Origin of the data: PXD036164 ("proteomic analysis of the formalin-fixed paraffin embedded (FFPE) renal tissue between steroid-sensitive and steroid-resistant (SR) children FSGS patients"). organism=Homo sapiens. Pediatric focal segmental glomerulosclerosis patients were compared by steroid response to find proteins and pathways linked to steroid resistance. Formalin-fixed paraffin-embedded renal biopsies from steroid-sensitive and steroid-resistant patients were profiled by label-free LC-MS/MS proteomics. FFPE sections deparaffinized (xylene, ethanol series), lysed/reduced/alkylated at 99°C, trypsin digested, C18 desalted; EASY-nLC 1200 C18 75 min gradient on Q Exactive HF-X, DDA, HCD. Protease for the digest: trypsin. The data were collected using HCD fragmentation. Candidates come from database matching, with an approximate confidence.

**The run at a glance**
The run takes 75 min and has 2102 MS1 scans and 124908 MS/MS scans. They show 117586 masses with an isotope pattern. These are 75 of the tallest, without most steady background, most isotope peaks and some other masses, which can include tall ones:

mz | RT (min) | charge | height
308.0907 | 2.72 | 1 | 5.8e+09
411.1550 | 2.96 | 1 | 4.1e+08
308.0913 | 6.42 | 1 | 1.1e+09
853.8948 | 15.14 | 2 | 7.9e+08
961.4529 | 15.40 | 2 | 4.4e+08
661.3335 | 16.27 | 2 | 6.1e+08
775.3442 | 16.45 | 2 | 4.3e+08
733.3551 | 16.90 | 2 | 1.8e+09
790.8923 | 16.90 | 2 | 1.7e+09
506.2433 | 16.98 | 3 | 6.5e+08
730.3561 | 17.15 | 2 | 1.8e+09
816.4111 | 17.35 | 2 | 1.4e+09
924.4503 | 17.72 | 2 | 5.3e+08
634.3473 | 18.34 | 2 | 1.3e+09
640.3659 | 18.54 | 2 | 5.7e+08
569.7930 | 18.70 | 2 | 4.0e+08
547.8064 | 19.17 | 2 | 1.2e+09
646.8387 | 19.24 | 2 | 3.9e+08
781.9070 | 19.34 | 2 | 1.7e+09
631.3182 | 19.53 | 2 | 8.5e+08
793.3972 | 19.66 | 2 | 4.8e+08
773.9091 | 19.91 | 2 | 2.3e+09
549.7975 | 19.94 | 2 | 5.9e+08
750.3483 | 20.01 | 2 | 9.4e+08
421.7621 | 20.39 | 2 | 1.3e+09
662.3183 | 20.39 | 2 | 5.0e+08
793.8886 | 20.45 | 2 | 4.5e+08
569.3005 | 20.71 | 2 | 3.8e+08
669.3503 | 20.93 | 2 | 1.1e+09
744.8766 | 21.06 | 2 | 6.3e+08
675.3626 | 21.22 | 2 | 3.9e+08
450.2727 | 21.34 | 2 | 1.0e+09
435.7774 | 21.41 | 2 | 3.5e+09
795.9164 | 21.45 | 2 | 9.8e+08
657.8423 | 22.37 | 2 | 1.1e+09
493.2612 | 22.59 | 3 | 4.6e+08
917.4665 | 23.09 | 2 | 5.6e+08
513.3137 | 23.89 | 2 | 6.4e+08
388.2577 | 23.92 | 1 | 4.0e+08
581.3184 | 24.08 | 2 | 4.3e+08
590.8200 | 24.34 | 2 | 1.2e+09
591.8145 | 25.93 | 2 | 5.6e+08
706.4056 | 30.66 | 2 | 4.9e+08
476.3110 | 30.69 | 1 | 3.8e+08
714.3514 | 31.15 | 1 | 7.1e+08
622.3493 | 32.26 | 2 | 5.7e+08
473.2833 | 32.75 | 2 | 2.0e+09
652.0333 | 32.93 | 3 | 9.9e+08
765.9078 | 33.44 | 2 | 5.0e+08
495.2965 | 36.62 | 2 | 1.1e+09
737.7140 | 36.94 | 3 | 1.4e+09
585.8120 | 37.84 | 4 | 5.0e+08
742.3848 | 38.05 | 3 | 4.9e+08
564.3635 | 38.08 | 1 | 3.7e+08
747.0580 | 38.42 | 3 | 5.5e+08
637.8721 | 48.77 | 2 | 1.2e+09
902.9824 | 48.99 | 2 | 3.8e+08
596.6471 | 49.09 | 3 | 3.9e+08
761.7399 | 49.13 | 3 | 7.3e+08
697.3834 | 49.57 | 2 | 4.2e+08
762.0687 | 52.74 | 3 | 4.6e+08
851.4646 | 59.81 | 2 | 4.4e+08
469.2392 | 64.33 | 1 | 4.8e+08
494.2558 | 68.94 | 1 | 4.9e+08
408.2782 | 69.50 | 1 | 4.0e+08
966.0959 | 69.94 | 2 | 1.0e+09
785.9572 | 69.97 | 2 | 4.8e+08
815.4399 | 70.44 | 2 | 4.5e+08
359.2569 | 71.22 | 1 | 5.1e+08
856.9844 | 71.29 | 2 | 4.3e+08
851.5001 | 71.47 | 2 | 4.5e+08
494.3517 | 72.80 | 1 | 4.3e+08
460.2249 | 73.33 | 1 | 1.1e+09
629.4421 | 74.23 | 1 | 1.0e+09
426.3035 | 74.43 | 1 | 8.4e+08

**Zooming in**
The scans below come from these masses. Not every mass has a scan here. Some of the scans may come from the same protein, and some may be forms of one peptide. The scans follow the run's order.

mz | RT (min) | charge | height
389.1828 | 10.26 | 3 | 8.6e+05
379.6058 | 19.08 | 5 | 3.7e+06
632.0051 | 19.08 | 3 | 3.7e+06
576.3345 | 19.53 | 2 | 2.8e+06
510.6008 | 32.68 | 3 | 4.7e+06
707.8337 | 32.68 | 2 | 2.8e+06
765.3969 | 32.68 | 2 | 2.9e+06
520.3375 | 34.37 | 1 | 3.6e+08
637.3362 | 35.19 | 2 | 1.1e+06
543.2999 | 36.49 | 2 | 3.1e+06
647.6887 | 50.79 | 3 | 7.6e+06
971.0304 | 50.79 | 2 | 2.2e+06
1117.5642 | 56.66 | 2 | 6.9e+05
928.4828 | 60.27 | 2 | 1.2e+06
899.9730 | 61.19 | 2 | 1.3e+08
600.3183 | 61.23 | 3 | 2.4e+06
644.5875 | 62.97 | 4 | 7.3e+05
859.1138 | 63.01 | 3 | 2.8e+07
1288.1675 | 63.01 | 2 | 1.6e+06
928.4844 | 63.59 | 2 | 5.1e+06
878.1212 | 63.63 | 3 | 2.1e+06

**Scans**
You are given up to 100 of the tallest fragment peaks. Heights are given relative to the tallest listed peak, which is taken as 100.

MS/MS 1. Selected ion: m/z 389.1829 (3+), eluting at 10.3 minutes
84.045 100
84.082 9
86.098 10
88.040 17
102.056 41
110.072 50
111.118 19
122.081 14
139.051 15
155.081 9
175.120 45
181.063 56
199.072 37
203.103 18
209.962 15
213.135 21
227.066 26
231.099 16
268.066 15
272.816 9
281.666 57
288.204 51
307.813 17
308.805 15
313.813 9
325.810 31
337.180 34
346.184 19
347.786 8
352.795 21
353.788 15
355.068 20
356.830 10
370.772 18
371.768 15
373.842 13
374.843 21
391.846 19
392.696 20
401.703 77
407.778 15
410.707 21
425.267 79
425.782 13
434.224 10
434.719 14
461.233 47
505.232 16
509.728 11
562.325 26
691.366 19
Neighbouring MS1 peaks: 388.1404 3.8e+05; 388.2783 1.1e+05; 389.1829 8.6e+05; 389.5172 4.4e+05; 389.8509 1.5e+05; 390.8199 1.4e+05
Labelled peaks: imm E-H2O (84.045); imm L/I (86.098); imm D (88.040); a1 (102.056); imm H (110.072); y1 (175.120); internal TE-CO (203.103); y3²⁺ (213.135); b2-H2O (227.066); internal TE (231.099); y4²⁺ (281.666); y2 (288.204); y5-H2O²⁺ (337.180); y5²⁺ (346.184); y6-H2O²⁺ (401.703); y6²⁺ (410.707); y3 (425.267); y7²⁺ (461.233); y4 (562.325); y5 (691.366)
First choice: EDTEEHHLR (prob. 99%)
From: Heterogeneous nuclear ribonucleoproteins A2/B1 (HNRNPA2B1, P22626) (or a close relative)

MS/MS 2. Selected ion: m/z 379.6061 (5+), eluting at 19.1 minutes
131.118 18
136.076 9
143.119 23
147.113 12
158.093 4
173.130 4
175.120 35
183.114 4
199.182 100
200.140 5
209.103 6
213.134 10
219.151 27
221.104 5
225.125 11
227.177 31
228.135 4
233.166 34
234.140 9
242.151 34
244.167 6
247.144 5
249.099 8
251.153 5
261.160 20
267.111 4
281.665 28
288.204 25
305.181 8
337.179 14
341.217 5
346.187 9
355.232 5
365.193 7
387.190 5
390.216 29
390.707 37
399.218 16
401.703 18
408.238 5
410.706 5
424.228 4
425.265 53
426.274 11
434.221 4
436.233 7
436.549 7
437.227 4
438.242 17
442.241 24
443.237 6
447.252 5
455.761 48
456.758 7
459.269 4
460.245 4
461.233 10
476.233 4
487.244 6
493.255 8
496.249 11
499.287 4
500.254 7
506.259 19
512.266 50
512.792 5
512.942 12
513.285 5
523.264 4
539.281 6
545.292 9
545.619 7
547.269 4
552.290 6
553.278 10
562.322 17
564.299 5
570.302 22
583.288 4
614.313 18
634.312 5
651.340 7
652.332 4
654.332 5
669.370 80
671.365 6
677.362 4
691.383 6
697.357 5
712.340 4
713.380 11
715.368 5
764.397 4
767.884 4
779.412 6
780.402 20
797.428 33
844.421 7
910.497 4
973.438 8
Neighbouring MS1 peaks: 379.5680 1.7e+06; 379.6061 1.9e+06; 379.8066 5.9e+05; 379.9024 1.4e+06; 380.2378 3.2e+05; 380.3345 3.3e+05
Labelled peaks: y1-NH3 (158.093); y1 (175.120); y3²⁺ (213.134); internal GGI (228.135); a2 (233.166); b2 (261.160); y4²⁺ (281.665); y2 (288.204); y5-H2O²⁺ (337.179); y5²⁺ (346.187); internal K[+14.0157]ED (387.190); y6-H2O²⁺ (401.703); y3-NH3 (408.238); y6²⁺ (410.706); y3 (425.265); y10³⁺ (436.549); y7²⁺ (461.233); y12³⁺ (493.255); y13³⁺ (512.266); y14³⁺ (545.292); y4 (562.322); y10²⁺ (654.332); y13²⁺ (767.884)
First choice: IFVGGIK[+14.0157]EDTEEHHLR (prob. 35%); alternatively LFVGGIK[+14.0157]EDTEEHHLR (prob. 35%); alternatively IFVGGIKE[+14.0157]DTEEHHLR (prob. 10%); alternatively IFVGGIKED[+14.0157]TEEHHLR (prob. 10%)
From: Heterogeneous nuclear ribonucleoproteins A2/B1 (HNRNPA2B1, P22626) (or a close relative)

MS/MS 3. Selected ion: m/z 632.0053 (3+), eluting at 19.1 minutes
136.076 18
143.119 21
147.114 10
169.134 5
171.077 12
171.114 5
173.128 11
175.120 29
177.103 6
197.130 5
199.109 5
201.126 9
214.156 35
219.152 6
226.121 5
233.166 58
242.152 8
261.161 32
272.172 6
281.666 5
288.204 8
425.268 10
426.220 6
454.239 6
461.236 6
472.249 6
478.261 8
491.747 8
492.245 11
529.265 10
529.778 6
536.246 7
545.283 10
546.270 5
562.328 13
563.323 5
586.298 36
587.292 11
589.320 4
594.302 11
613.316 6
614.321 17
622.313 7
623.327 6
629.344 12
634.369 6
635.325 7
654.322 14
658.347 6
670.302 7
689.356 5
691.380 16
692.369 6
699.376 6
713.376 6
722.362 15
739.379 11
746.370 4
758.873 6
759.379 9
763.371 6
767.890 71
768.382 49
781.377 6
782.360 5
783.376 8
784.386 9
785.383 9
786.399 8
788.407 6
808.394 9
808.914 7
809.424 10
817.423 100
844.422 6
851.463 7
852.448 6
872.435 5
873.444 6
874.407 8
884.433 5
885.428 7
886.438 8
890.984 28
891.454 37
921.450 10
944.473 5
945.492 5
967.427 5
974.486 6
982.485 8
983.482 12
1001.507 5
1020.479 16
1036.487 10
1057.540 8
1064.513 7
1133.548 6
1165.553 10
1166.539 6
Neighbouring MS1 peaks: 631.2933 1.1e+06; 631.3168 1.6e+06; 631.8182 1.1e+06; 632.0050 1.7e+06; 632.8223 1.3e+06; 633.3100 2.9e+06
Labelled peaks: y1 (175.120); a2 (233.166); b2 (261.161); y4²⁺ (281.666); y2 (288.204); y3 (425.268); y7²⁺ (461.236); y14³⁺ (545.283); y4 (562.328); y10²⁺ (654.322); y12²⁺ (739.379); y13-NH3²⁺ (759.379); y13²⁺ (767.890); y14-NH3²⁺ (808.914); y14²⁺ (817.423); y7 (921.450); y8 (1036.487)
First choice: IFVGGIK[+14.0157]EDTEEHHLR (prob. 40%); alternatively LFVGGIK[+14.0157]EDTEEHHLR (prob. 35%); alternatively IFVGGIKE[+14.0157]DTEEHHLR (prob. 10%)
From: Heterogeneous nuclear ribonucleoproteins A2/B1 (HNRNPA2B1, P22626) (or a close relative)

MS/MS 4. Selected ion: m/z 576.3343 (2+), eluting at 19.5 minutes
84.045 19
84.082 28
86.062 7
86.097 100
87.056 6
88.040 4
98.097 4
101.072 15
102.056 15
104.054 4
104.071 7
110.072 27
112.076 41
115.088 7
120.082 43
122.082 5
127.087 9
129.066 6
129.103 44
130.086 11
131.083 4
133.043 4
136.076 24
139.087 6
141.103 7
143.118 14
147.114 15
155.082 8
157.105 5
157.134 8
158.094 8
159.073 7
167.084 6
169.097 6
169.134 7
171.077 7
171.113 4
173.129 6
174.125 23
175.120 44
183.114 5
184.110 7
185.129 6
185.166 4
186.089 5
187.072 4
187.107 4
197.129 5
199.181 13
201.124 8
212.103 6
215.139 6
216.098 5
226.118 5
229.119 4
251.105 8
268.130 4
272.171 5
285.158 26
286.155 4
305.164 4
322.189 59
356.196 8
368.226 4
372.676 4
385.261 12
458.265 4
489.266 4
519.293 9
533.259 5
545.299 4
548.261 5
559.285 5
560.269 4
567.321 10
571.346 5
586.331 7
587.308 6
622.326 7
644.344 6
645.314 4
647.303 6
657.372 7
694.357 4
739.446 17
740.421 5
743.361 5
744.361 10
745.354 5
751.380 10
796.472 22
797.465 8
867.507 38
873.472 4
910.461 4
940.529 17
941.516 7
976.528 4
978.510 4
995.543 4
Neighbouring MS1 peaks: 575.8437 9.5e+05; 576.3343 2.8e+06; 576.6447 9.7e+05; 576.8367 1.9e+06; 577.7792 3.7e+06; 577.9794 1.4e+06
Labelled peaks: imm Q-NH3 (84.045); imm L/I (86.097); imm Q (101.072); a1 (129.103); y1-NH3 (158.094); y1 (175.120); internal AGP (226.118); b2-NH3 (268.130); b2 (285.158); b3 (356.196); y3-NH3 (368.226); y3 (385.261); precursor-H2O²⁺ (567.321); y7 (739.446); y8 (796.472); y9 (867.507)
First choice: K[+27.9949]QAGPASVPLR (prob. 35%)
From: Protein disulfide-isomerase A3 (PDIA3, P30101), if the peptide is right

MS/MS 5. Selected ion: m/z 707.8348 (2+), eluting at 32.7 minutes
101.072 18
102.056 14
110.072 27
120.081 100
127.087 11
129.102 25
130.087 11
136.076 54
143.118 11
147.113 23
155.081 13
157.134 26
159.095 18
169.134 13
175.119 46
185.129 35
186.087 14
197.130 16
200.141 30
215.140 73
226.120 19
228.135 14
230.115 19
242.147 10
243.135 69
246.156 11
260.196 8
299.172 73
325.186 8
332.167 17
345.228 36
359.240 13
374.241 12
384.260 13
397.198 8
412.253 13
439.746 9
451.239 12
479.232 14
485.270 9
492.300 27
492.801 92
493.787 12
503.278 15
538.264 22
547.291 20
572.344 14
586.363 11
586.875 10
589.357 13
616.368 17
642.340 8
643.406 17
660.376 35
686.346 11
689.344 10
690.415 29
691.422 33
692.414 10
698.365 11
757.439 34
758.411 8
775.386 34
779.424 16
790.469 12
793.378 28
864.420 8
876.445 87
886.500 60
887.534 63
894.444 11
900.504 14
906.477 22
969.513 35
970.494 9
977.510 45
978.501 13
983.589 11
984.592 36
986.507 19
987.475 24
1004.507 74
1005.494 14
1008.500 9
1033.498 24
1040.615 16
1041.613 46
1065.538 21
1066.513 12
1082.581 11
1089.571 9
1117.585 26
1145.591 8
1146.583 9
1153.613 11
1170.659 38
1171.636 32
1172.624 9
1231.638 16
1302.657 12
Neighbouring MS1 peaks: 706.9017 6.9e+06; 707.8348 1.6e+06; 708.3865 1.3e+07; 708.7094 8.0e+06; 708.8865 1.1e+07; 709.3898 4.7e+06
Labelled peaks: imm E (102.056); imm F (120.081); y1-H2O (129.102); y1-NH3 (130.087); imm Y (136.076); y1 (147.113); y2 (260.196); y3 (374.241); y4-H2O (485.270); y4 (503.278); y5 (616.368); y6 (779.424); y7-H2O (876.445); y7 (894.444); y8 (1008.500); y9 (1065.538)
First choice: DSFGNDYIENLK (prob. 99%)
From: Ribokinase (RBKS, Q9H477)
Likely also present: IANLQTDLSDGLR, 2+, precursor 708.38. Ions: y1 (175.119); b2 (185.129); b3 (299.172); b4 (412.253); y9 (1004.507); y10 (1117.585); y12 (1302.657)

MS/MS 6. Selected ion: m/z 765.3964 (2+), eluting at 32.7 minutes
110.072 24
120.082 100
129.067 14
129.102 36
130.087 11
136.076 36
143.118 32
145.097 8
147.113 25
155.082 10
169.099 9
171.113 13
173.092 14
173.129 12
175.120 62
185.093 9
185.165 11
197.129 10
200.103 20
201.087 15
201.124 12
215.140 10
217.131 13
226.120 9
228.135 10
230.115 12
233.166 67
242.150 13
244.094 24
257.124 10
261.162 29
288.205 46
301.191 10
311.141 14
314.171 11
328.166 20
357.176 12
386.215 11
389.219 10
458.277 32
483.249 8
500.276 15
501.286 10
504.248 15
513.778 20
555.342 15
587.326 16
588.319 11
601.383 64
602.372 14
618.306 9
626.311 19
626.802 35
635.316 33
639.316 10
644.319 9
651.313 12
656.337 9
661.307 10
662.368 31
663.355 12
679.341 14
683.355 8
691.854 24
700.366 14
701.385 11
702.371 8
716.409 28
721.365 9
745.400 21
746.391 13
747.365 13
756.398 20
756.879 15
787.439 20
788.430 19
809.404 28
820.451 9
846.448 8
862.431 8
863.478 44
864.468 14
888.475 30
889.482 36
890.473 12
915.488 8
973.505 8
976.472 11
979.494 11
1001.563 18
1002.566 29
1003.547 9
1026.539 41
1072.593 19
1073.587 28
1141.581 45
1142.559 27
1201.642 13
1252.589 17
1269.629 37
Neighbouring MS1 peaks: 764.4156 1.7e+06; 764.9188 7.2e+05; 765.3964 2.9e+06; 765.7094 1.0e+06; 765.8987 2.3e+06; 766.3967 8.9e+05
Labelled peaks: imm F (120.082); imm Y (136.076); y1 (175.120); a2 (233.166); b2 (261.162); internal LQD (357.176); b3 (389.219); b4 (504.248); y8²⁺ (513.778); y5 (601.383); y10-H2O²⁺ (626.311); y10-NH3²⁺ (626.802); y10²⁺ (635.316); y11-NH3²⁺ (683.355); y11²⁺ (691.854); y6 (716.409); precursor-H2O²⁺ (756.398); precursor-NH3²⁺ (756.879); y7-NH3 (846.448); y7 (863.478); y8 (1026.539); y9 (1141.581); y10-NH3 (1252.589); y10 (1269.629)
First choice: FLQDYFDGNLK[+14.0157]R (prob. 85%)
From: Protein disulfide-isomerase A3 (PDIA3, P30101)

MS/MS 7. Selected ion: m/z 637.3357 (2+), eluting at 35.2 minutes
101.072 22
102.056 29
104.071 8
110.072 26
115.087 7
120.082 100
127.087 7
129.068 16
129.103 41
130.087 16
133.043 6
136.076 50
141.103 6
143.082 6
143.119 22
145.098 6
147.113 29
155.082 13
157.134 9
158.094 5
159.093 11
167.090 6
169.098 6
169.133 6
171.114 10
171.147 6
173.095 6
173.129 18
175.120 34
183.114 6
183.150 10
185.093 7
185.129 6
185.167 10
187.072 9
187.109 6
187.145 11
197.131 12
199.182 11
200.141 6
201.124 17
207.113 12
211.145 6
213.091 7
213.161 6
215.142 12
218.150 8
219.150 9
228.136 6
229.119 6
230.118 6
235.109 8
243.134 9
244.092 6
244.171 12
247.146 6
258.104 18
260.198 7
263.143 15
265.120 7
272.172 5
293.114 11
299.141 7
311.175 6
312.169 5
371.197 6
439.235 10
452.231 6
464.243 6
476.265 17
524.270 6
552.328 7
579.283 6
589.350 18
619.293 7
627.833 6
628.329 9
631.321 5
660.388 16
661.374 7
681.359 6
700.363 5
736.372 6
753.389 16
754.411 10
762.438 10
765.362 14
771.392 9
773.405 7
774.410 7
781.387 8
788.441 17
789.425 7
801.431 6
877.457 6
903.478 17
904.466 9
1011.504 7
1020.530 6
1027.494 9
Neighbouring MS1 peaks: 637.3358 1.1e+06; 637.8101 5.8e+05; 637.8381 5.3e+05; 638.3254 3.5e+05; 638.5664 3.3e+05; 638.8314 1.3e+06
Labelled peaks: a2 (101.072); imm E (102.056); imm F (120.082); b2 (129.068); a3 (230.118); b3 (258.104); y2 (263.143); b4 (371.197); y8²⁺ (452.231); y4 (476.265); y5 (589.350); precursor-H2O²⁺ (628.329); y6 (660.388); b8-NH3 (781.387); y7 (788.441); y8 (903.478); b10 (1011.504)
First choice: AGELDQALGRPF (prob. 99%)
From: Rhotekin (RTKN, Q9BST9)

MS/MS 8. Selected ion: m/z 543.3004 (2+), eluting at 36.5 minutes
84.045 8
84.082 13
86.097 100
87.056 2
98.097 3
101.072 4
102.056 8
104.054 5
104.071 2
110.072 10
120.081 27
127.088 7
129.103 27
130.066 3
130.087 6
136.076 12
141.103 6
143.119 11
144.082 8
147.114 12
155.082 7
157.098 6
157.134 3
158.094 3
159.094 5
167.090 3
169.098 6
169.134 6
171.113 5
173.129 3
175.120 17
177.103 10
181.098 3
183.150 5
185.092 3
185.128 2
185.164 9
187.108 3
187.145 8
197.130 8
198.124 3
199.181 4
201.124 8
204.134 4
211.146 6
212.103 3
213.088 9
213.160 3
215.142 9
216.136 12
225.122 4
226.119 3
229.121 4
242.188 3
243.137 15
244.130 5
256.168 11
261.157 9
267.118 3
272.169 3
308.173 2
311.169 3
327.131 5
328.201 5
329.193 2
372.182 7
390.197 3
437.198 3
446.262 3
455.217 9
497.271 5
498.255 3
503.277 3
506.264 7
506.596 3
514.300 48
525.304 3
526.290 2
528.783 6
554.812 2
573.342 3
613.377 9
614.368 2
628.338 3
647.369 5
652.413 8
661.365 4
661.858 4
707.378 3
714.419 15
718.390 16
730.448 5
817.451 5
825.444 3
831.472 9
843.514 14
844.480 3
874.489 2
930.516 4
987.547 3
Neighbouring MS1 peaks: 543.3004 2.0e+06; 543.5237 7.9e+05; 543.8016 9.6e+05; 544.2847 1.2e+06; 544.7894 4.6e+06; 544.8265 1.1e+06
Labelled peaks: imm E-H2O (84.045); imm L/I (86.097); a1 (102.056); y1-NH3 (158.094); y1 (175.120); a2 (215.142); b2-H2O (225.122); b2 (243.137); b3 (372.182); b4-H2O (455.217); y4-NH3 (497.271); y4 (514.300); y5 (613.377); y6 (714.419); y7-H2O (825.444)
First choice: [+27.9949]-TLETVPLER (prob. 80%)
From: Heterogeneous nuclear ribonucleoproteins A2/B1 (HNRNPA2B1, P22626), if the peptide is right

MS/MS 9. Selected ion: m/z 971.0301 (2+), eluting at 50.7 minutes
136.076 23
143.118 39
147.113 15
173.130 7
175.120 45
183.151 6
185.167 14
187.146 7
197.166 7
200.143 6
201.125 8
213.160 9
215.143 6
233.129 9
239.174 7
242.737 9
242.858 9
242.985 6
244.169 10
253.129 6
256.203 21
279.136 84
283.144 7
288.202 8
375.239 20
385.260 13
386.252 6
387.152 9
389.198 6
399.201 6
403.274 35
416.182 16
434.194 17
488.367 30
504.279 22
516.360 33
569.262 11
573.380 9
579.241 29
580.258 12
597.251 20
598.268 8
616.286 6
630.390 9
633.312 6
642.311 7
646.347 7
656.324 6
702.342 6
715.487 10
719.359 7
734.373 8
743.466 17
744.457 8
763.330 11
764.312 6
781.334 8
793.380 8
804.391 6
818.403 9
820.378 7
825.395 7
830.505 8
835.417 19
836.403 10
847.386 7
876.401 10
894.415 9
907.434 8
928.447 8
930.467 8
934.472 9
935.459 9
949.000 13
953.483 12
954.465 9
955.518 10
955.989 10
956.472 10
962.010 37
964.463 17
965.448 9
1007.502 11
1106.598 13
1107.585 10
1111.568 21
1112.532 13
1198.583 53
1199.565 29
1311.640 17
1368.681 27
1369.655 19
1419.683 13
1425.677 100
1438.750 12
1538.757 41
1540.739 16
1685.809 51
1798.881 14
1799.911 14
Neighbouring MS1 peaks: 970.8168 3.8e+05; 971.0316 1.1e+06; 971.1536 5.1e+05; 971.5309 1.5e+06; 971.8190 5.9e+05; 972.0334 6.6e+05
Labelled peaks: y1 (175.120); b2-NH3 (239.174); b2 (256.203); y2 (288.202); y3 (375.239); b3-H2O (385.260); b3 (403.274); y4 (504.279); b4 (516.360); b5 (573.380); y5-NH3 (616.286); b6 (630.390); y5 (633.312); b12-NH3²⁺ (646.347); y11²⁺ (656.324); y6 (734.373); y7-NH3 (818.403); b8 (830.505); y7 (835.417); precursor-H2O²⁺ (962.010); y8 (964.463); y11 (1311.640); y12 (1368.681); y13 (1425.677); y14 (1538.757); y15 (1685.809)
First choice: K[+14.0157]LFIGGLSFETTEESLR (prob. 90%)
From: Heterogeneous nuclear ribonucleoproteins A2/B1 (HNRNPA2B1, P22626)

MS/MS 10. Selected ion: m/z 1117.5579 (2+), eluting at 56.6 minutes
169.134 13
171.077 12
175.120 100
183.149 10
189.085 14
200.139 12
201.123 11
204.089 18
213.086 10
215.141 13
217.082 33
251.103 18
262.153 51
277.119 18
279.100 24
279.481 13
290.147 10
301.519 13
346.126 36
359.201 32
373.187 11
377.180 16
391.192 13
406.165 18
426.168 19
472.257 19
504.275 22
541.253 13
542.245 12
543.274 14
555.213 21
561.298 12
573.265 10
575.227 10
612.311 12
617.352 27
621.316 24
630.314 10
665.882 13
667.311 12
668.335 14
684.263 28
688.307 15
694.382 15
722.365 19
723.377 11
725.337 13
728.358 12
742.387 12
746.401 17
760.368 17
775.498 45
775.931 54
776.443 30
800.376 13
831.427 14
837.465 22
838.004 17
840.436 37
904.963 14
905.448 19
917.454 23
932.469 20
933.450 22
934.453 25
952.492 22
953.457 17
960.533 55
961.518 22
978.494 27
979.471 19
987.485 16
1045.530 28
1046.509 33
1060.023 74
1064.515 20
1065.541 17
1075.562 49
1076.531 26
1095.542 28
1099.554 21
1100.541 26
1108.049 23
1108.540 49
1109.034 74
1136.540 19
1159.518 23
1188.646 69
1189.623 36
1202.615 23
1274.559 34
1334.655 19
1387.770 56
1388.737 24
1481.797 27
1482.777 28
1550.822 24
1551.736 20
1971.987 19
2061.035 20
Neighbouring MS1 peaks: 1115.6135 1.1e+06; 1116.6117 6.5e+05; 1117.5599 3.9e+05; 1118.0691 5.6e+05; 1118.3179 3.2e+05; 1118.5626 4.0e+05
Labelled peaks: y1 (175.120); internal DT-CO (189.085); internal GK[+14.0157] (200.139); internal TI (215.141); internal DT (217.082); a2 (251.103); internal FE (277.119); b2 (279.100); y2 (290.147); y3-H2O (373.187); y3 (391.192); b3 (426.168); y4 (504.275); b4 (555.213); y5 (617.352); y11²⁺ (665.882); b5 (684.263); b11²⁺ (688.307); y12²⁺ (694.382); y6 (746.401); y13²⁺ (775.931); b13-H2O²⁺ (800.376); y14-H2O²⁺ (831.427); y14²⁺ (840.436); y15²⁺ (904.963); y8 (960.533); y16²⁺ (978.494); y17²⁺ (1060.023); y9 (1075.562); precursor-H2O²⁺ (1108.540); precursor-NH3²⁺ (1109.034); b9 (1159.518); y10 (1188.646); b10 (1274.559); y12 (1387.770); y13 (1550.822)
First choice: DYFEEYGK[+14.0157]IDTIEIITDR (prob. 90%)
From: Heterogeneous nuclear ribonucleoproteins A2/B1 (HNRNPA2B1, P22626)

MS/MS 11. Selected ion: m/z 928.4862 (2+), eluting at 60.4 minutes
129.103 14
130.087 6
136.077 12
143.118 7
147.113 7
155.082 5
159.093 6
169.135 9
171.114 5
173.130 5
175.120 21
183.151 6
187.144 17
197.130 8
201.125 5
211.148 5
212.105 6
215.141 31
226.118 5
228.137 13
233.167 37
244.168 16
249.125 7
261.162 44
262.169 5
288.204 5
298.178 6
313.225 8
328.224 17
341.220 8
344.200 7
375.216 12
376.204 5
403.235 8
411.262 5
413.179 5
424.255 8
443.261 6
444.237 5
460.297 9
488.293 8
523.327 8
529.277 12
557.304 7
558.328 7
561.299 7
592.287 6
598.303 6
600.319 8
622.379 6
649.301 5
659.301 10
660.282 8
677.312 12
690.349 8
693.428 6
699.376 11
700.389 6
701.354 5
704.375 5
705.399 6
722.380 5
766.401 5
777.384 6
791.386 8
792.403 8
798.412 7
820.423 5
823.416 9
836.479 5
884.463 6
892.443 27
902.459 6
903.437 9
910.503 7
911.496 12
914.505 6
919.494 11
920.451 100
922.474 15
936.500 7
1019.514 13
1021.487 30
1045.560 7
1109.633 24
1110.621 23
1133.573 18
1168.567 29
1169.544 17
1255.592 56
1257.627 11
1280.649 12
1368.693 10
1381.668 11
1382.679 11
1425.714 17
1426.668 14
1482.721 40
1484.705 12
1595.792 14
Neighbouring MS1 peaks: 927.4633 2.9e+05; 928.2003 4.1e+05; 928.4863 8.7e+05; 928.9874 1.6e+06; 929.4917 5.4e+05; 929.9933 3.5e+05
Relative to scan 9, the neutral mass is about 85.09 Da lighter. Shared peaks include that scan's y1 and y2. Moved by the same mass: that scan's b5 to 488.293.
Labelled peaks: y1 (175.120); internal IGG (228.137); a2 (233.167); b2 (261.162); y2 (288.204); internal IGGL (341.220); a5 (460.297); b5 (488.293); y4 (561.299); y5 (690.349); y6 (791.386); y14²⁺ (798.412); y7 (892.443); precursor-H2O²⁺ (919.494); y8 (1021.487); y9 (1168.567); y10 (1255.592); y11 (1368.693); y12 (1425.714); y13 (1482.721); y14 (1595.792)
First choice: LFIGGLSFETTEE[+57.0215]SLR (prob. 65%); alternatively LFIGGLSFETTE[+57.0215]ESLR (prob. 5%)
Positional isomers that this scan does not fully resolve.
From: Heterogeneous nuclear ribonucleoproteins A2/B1 (HNRNPA2B1, P22626), if the peptide is right

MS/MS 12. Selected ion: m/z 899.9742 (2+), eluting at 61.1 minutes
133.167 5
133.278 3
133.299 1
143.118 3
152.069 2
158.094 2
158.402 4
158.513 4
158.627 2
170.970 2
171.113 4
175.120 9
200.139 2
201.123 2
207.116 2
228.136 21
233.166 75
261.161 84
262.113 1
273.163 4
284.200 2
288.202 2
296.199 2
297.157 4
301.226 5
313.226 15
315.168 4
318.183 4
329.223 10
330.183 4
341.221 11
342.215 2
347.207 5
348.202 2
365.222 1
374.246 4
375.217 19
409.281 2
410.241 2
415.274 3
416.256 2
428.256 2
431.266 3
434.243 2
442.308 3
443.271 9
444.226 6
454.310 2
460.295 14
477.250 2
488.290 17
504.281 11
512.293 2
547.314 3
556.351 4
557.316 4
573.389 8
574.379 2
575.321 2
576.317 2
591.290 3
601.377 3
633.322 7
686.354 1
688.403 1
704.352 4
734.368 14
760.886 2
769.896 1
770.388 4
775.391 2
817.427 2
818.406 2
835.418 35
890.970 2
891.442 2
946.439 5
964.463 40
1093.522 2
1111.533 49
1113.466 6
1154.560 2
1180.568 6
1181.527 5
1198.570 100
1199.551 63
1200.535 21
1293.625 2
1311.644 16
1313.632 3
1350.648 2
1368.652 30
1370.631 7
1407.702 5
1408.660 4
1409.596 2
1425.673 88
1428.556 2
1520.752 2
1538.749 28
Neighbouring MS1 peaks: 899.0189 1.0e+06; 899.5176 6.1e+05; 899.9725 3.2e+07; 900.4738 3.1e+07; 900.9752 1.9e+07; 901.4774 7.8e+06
Relative to scan 9, the neutral mass is about 142.11 Da lighter. Recurring here: scan 9's y5, y6, y7, y8, y11, y12, y13 and y14. Moved by the same mass: that scan's b3 to 261.161 (b2 here), b4 to 374.246 (b3 here), b5 to 431.266 (b4 here), b6 to 488.290 (b5 here), b8 to 688.403 (b7 here).
Labelled peaks: internal IG-CO (143.118); y1-NH3 (158.094); internal IG (171.113); y1 (175.120); internal LS (201.123); internal IGG (228.136); a2 (233.166); b2 (261.161); y2 (288.202); internal GGLS (315.168); internal FIG (318.183); internal IGGL (341.221); b3 (374.246); b4 (431.266); a5 (460.295); b5 (488.290); y4 (504.281); b6 (601.377); y5 (633.322); b7 (688.403); y13-H2O²⁺ (704.352); y6 (734.368); y14-H2O²⁺ (760.886); y14²⁺ (769.896); y7 (835.418); precursor-H2O²⁺ (890.970); precursor-NH3²⁺ (891.442); y8-H2O (946.439); y8 (964.463); y9-H2O (1093.522); y9 (1111.533); y10-H2O (1180.568); y10-NH3 (1181.527); y10 (1198.570); y11-H2O (1293.625); y11 (1311.644); y12-H2O (1350.648); y12 (1368.652); y13-H2O (1407.702); y13-NH3 (1408.660); y13 (1425.673); y14-H2O (1520.752); y14 (1538.749)
First choice: LFIGGLSFETTEESLR (prob. 99%)
From: Heterogeneous nuclear ribonucleoproteins A2/B1 (HNRNPA2B1, P22626)

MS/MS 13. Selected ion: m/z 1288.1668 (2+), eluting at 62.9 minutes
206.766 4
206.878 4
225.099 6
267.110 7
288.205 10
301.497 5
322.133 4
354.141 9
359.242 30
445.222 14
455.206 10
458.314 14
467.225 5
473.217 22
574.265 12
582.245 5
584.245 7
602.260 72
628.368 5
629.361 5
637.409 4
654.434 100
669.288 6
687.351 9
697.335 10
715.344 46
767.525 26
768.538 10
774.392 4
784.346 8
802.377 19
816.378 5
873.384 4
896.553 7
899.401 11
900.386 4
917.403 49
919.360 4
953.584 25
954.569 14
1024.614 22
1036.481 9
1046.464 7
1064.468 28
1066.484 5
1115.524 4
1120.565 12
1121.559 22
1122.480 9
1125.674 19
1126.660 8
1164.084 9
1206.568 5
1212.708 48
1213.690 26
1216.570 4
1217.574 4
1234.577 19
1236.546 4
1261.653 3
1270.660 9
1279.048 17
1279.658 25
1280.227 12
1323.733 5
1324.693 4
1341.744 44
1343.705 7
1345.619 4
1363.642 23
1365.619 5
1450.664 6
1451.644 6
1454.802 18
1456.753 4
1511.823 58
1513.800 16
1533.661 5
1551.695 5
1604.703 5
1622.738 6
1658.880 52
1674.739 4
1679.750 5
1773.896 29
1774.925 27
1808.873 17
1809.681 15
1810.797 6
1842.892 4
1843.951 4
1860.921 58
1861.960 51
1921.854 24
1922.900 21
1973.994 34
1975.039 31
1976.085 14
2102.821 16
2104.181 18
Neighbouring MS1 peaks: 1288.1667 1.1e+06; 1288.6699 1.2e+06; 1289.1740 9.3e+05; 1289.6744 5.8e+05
Labelled peaks: internal SH (225.099); internal HE (267.110); y2 (288.205); internal SHE (354.141); y3 (359.242); a4 (445.222); b4-H2O (455.206); y4 (458.314); internal SHEL (467.225); b4 (473.217); a5 (574.265); b5-H2O (584.245); b5 (602.260); y6-NH3 (637.409); y6 (654.434); a6 (687.351); b6-H2O (697.335); b6 (715.344); y7 (767.525); b7 (802.377); y8 (896.553); b8-H2O (899.401); b8 (917.403); y9 (953.584); y10 (1024.614); a9 (1036.481); b9-H2O (1046.464); b9 (1064.468); y21²⁺ (1120.565); y11 (1125.674); y22²⁺ (1164.084); y12 (1212.708); b11-H2O (1216.570); b11-H2O 13C (1217.574); b11 (1234.577); precursor-NH3²⁺ (1279.658); y13-H2O (1323.733); y13-NH3 (1324.693); y13 (1341.744); b12-H2O (1345.619); b12 (1363.642); b13 (1450.664); y14 (1454.802); y15 (1511.823); b14-H2O (1533.661); b14 (1551.695); b15-H2O (1604.703); b15 (1622.738); y16 (1658.880); b16 (1679.750); y18-NH3 (1843.951); b18 (1921.854)
First choice: TFSHELSDFGLESTAGEIPVVAIR (prob. 99%)
From: Protein disulfide-isomerase A3 (PDIA3, P30101)

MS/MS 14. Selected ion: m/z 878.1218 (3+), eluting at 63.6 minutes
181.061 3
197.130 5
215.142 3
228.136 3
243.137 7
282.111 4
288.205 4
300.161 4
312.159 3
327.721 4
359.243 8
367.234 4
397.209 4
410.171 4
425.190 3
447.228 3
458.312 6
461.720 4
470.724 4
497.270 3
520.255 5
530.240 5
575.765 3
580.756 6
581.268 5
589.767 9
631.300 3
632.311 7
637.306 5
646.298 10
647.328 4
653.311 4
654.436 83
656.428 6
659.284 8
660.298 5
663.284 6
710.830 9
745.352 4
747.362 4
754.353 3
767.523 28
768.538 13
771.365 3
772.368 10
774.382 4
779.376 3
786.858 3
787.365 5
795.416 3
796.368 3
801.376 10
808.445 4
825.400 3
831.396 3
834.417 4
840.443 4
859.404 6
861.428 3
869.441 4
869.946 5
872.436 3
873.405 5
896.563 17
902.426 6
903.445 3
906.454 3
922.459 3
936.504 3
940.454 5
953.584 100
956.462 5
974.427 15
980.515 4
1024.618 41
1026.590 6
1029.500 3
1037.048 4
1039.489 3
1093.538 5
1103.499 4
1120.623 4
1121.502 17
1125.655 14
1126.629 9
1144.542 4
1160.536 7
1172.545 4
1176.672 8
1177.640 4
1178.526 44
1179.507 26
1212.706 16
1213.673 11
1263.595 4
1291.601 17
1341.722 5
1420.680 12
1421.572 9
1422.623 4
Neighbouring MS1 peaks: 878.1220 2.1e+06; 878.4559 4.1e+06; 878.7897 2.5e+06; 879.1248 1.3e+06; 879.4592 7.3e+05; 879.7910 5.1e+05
Compared with scan 13, this peptide measures about 57.02 Da heavier. Shared peaks include scan 13's y3, y4, y6, y7, y8, y9, y10 and y12. Shifted by that mass: that scan's b4 to 530.240, b5 to 659.284, b6 to 772.368, b7 to 859.404, b8 to 974.427.
Labelled peaks: internal PV (197.130); internal EL-CO (215.142); internal EL (243.137); y2 (288.205); y6²⁺ (327.721); y3 (359.243); internal GEIP (397.209); internal FGLE (447.228); y4 (458.312); b4 (530.240); b10-H2O²⁺ (580.756); b10²⁺ (589.767); b11-H2O²⁺ (637.306); b11²⁺ (646.298); y6 (654.436); b5 (659.284); b12²⁺ (710.830); b13²⁺ (754.353); y7 (767.523); b6 (772.368); y22³⁺ (795.416); b7 (859.404); precursor-NH3³⁺ (872.436); y8 (896.563); y9 (953.584); b8 (974.427); y10 (1024.618); b19-H2O²⁺ (1029.500); b9-H2O (1103.499); b9 (1121.502); b10 (1178.526); y12 (1212.706); b11 (1291.601)
First choice: TFSH[+57.0215]ELSDFGLESTAGEIPVVAIR (prob. 60%); alternatively [+57.0215]-TFSHELSDFGLESTAGEIPVVAIR (prob. 10%)
Positional isomers that this scan does not fully resolve.
From: Protein disulfide-isomerase A3 (PDIA3, P30101), if the peptide is right

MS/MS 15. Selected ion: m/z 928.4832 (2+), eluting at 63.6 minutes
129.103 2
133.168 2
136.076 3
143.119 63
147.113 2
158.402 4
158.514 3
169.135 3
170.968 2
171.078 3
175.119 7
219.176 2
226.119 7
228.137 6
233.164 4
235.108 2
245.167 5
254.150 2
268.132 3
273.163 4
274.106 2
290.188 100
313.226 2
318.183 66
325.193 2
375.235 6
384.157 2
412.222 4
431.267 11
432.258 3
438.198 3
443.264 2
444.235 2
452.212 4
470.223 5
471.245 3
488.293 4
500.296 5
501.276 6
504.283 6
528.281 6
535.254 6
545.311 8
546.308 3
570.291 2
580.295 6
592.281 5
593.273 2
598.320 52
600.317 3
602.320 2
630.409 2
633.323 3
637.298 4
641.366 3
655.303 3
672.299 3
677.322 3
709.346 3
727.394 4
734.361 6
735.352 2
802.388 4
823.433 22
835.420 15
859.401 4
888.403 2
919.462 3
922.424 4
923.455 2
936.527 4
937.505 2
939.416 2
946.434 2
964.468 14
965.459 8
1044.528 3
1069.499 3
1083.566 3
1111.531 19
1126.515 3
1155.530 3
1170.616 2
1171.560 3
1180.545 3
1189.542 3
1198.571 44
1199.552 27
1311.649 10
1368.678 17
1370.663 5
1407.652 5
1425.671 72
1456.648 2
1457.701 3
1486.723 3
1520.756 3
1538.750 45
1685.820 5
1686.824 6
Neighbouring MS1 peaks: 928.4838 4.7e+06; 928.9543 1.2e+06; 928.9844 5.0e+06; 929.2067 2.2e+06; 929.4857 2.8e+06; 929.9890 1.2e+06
Against scan 12, this peptide measures about 57.02 Da heavier. Shared peaks include scan 12's y7, y8, y9, y10, y11, y12, y13 and y14. Shifted by that mass: that scan's b2 to 318.183, b3 to 431.267, b4 to 488.293, b5 to 545.311.
Labelled peaks: a1 (143.119); y1 (175.119); internal IGG (228.137); internal SF (235.108); a2 (290.188); b2 (318.183); y3 (375.235); b3 (431.267); b4 (488.293); y4 (504.283); b5 (545.311); y5 (633.323); y6 (734.361); y7 (835.420); precursor-H2O²⁺ (919.462); y8-H2O (946.434); y8 (964.468); y9 (1111.531); y10-H2O (1180.545); y10 (1198.571); y11 (1311.649); y12 (1368.678); y13-H2O (1407.652); y13 (1425.671); y14-H2O (1520.756); y14 (1538.750); y15 (1685.820); y15 13C (1686.824)
First choice: [+57.0215]-LFIGGLSFETTEESLR (prob. 80%)
From: Heterogeneous nuclear ribonucleoproteins A2/B1 (HNRNPA2B1, P22626), if the peptide is right

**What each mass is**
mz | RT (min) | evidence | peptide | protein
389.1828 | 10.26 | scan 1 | EDTEEHHLR | HNRNPA2B1 (or a close relative)
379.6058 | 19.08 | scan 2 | IFVGGIK[+14.0157]EDTEEHHLR (site uncertain) | HNRNPA2B1 (or a close relative)
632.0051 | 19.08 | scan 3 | IFVGGIK[+14.0157]EDTEEHHLR (site uncertain) | HNRNPA2B1 (or a close relative)
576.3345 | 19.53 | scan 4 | K[+27.9949]QAGPASVPLR (only a guess) | PDIA3, if the peptide is right
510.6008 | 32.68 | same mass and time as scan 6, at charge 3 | FLQDYFDGNLK[+14.0157]R | PDIA3
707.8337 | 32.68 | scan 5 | DSFGNDYIENLK | RBKS
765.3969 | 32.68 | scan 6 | FLQDYFDGNLK[+14.0157]R | PDIA3
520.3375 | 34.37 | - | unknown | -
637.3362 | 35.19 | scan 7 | AGELDQALGRPF | RTKN
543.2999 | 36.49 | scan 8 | [+27.9949]-TLETVPLER (uncertain) | HNRNPA2B1, if the peptide is right
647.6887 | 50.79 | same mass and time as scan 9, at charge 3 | K[+14.0157]LFIGGLSFETTEESLR | HNRNPA2B1
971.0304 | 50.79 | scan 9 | K[+14.0157]LFIGGLSFETTEESLR | HNRNPA2B1
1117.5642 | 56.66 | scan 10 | DYFEEYGK[+14.0157]IDTIEIITDR | HNRNPA2B1
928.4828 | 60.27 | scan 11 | LFIGGLSFETTEE[+57.0215]SLR (uncertain) | HNRNPA2B1, if the peptide is right
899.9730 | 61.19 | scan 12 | LFIGGLSFETTEESLR | HNRNPA2B1
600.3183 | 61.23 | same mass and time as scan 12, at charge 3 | LFIGGLSFETTEESLR | HNRNPA2B1
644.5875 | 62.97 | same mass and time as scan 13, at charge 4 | TFSHELSDFGLESTAGEIPVVAIR | PDIA3
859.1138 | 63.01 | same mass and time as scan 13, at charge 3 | TFSHELSDFGLESTAGEIPVVAIR | PDIA3
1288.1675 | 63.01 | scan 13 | TFSHELSDFGLESTAGEIPVVAIR | PDIA3
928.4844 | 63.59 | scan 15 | [+57.0215]-LFIGGLSFETTEESLR (uncertain) | HNRNPA2B1, if the peptide is right
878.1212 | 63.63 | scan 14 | TFSH[+57.0215]ELSDFGLESTAGEIPVVAIR (uncertain) | PDIA3, if the peptide is right

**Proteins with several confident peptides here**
- Scans 1, 2, 3, 9, 10 and 12: 5 peptides of Heterogeneous nuclear ribonucleoproteins A2/B1 (HNRNPA2B1, P22626). These scans cover residues 22-38 and 114-147 of its 353 residues. 2 of the peptides could also come from a close relative. Scans 8, 11 and 15 may belong here too.
- Scans 6 and 13: 2 peptides of Protein disulfide-isomerase A3 (PDIA3, P30101). These scans cover residues 306-329 and 352-363 of its 505 residues. Scans 4 and 14 may belong here too.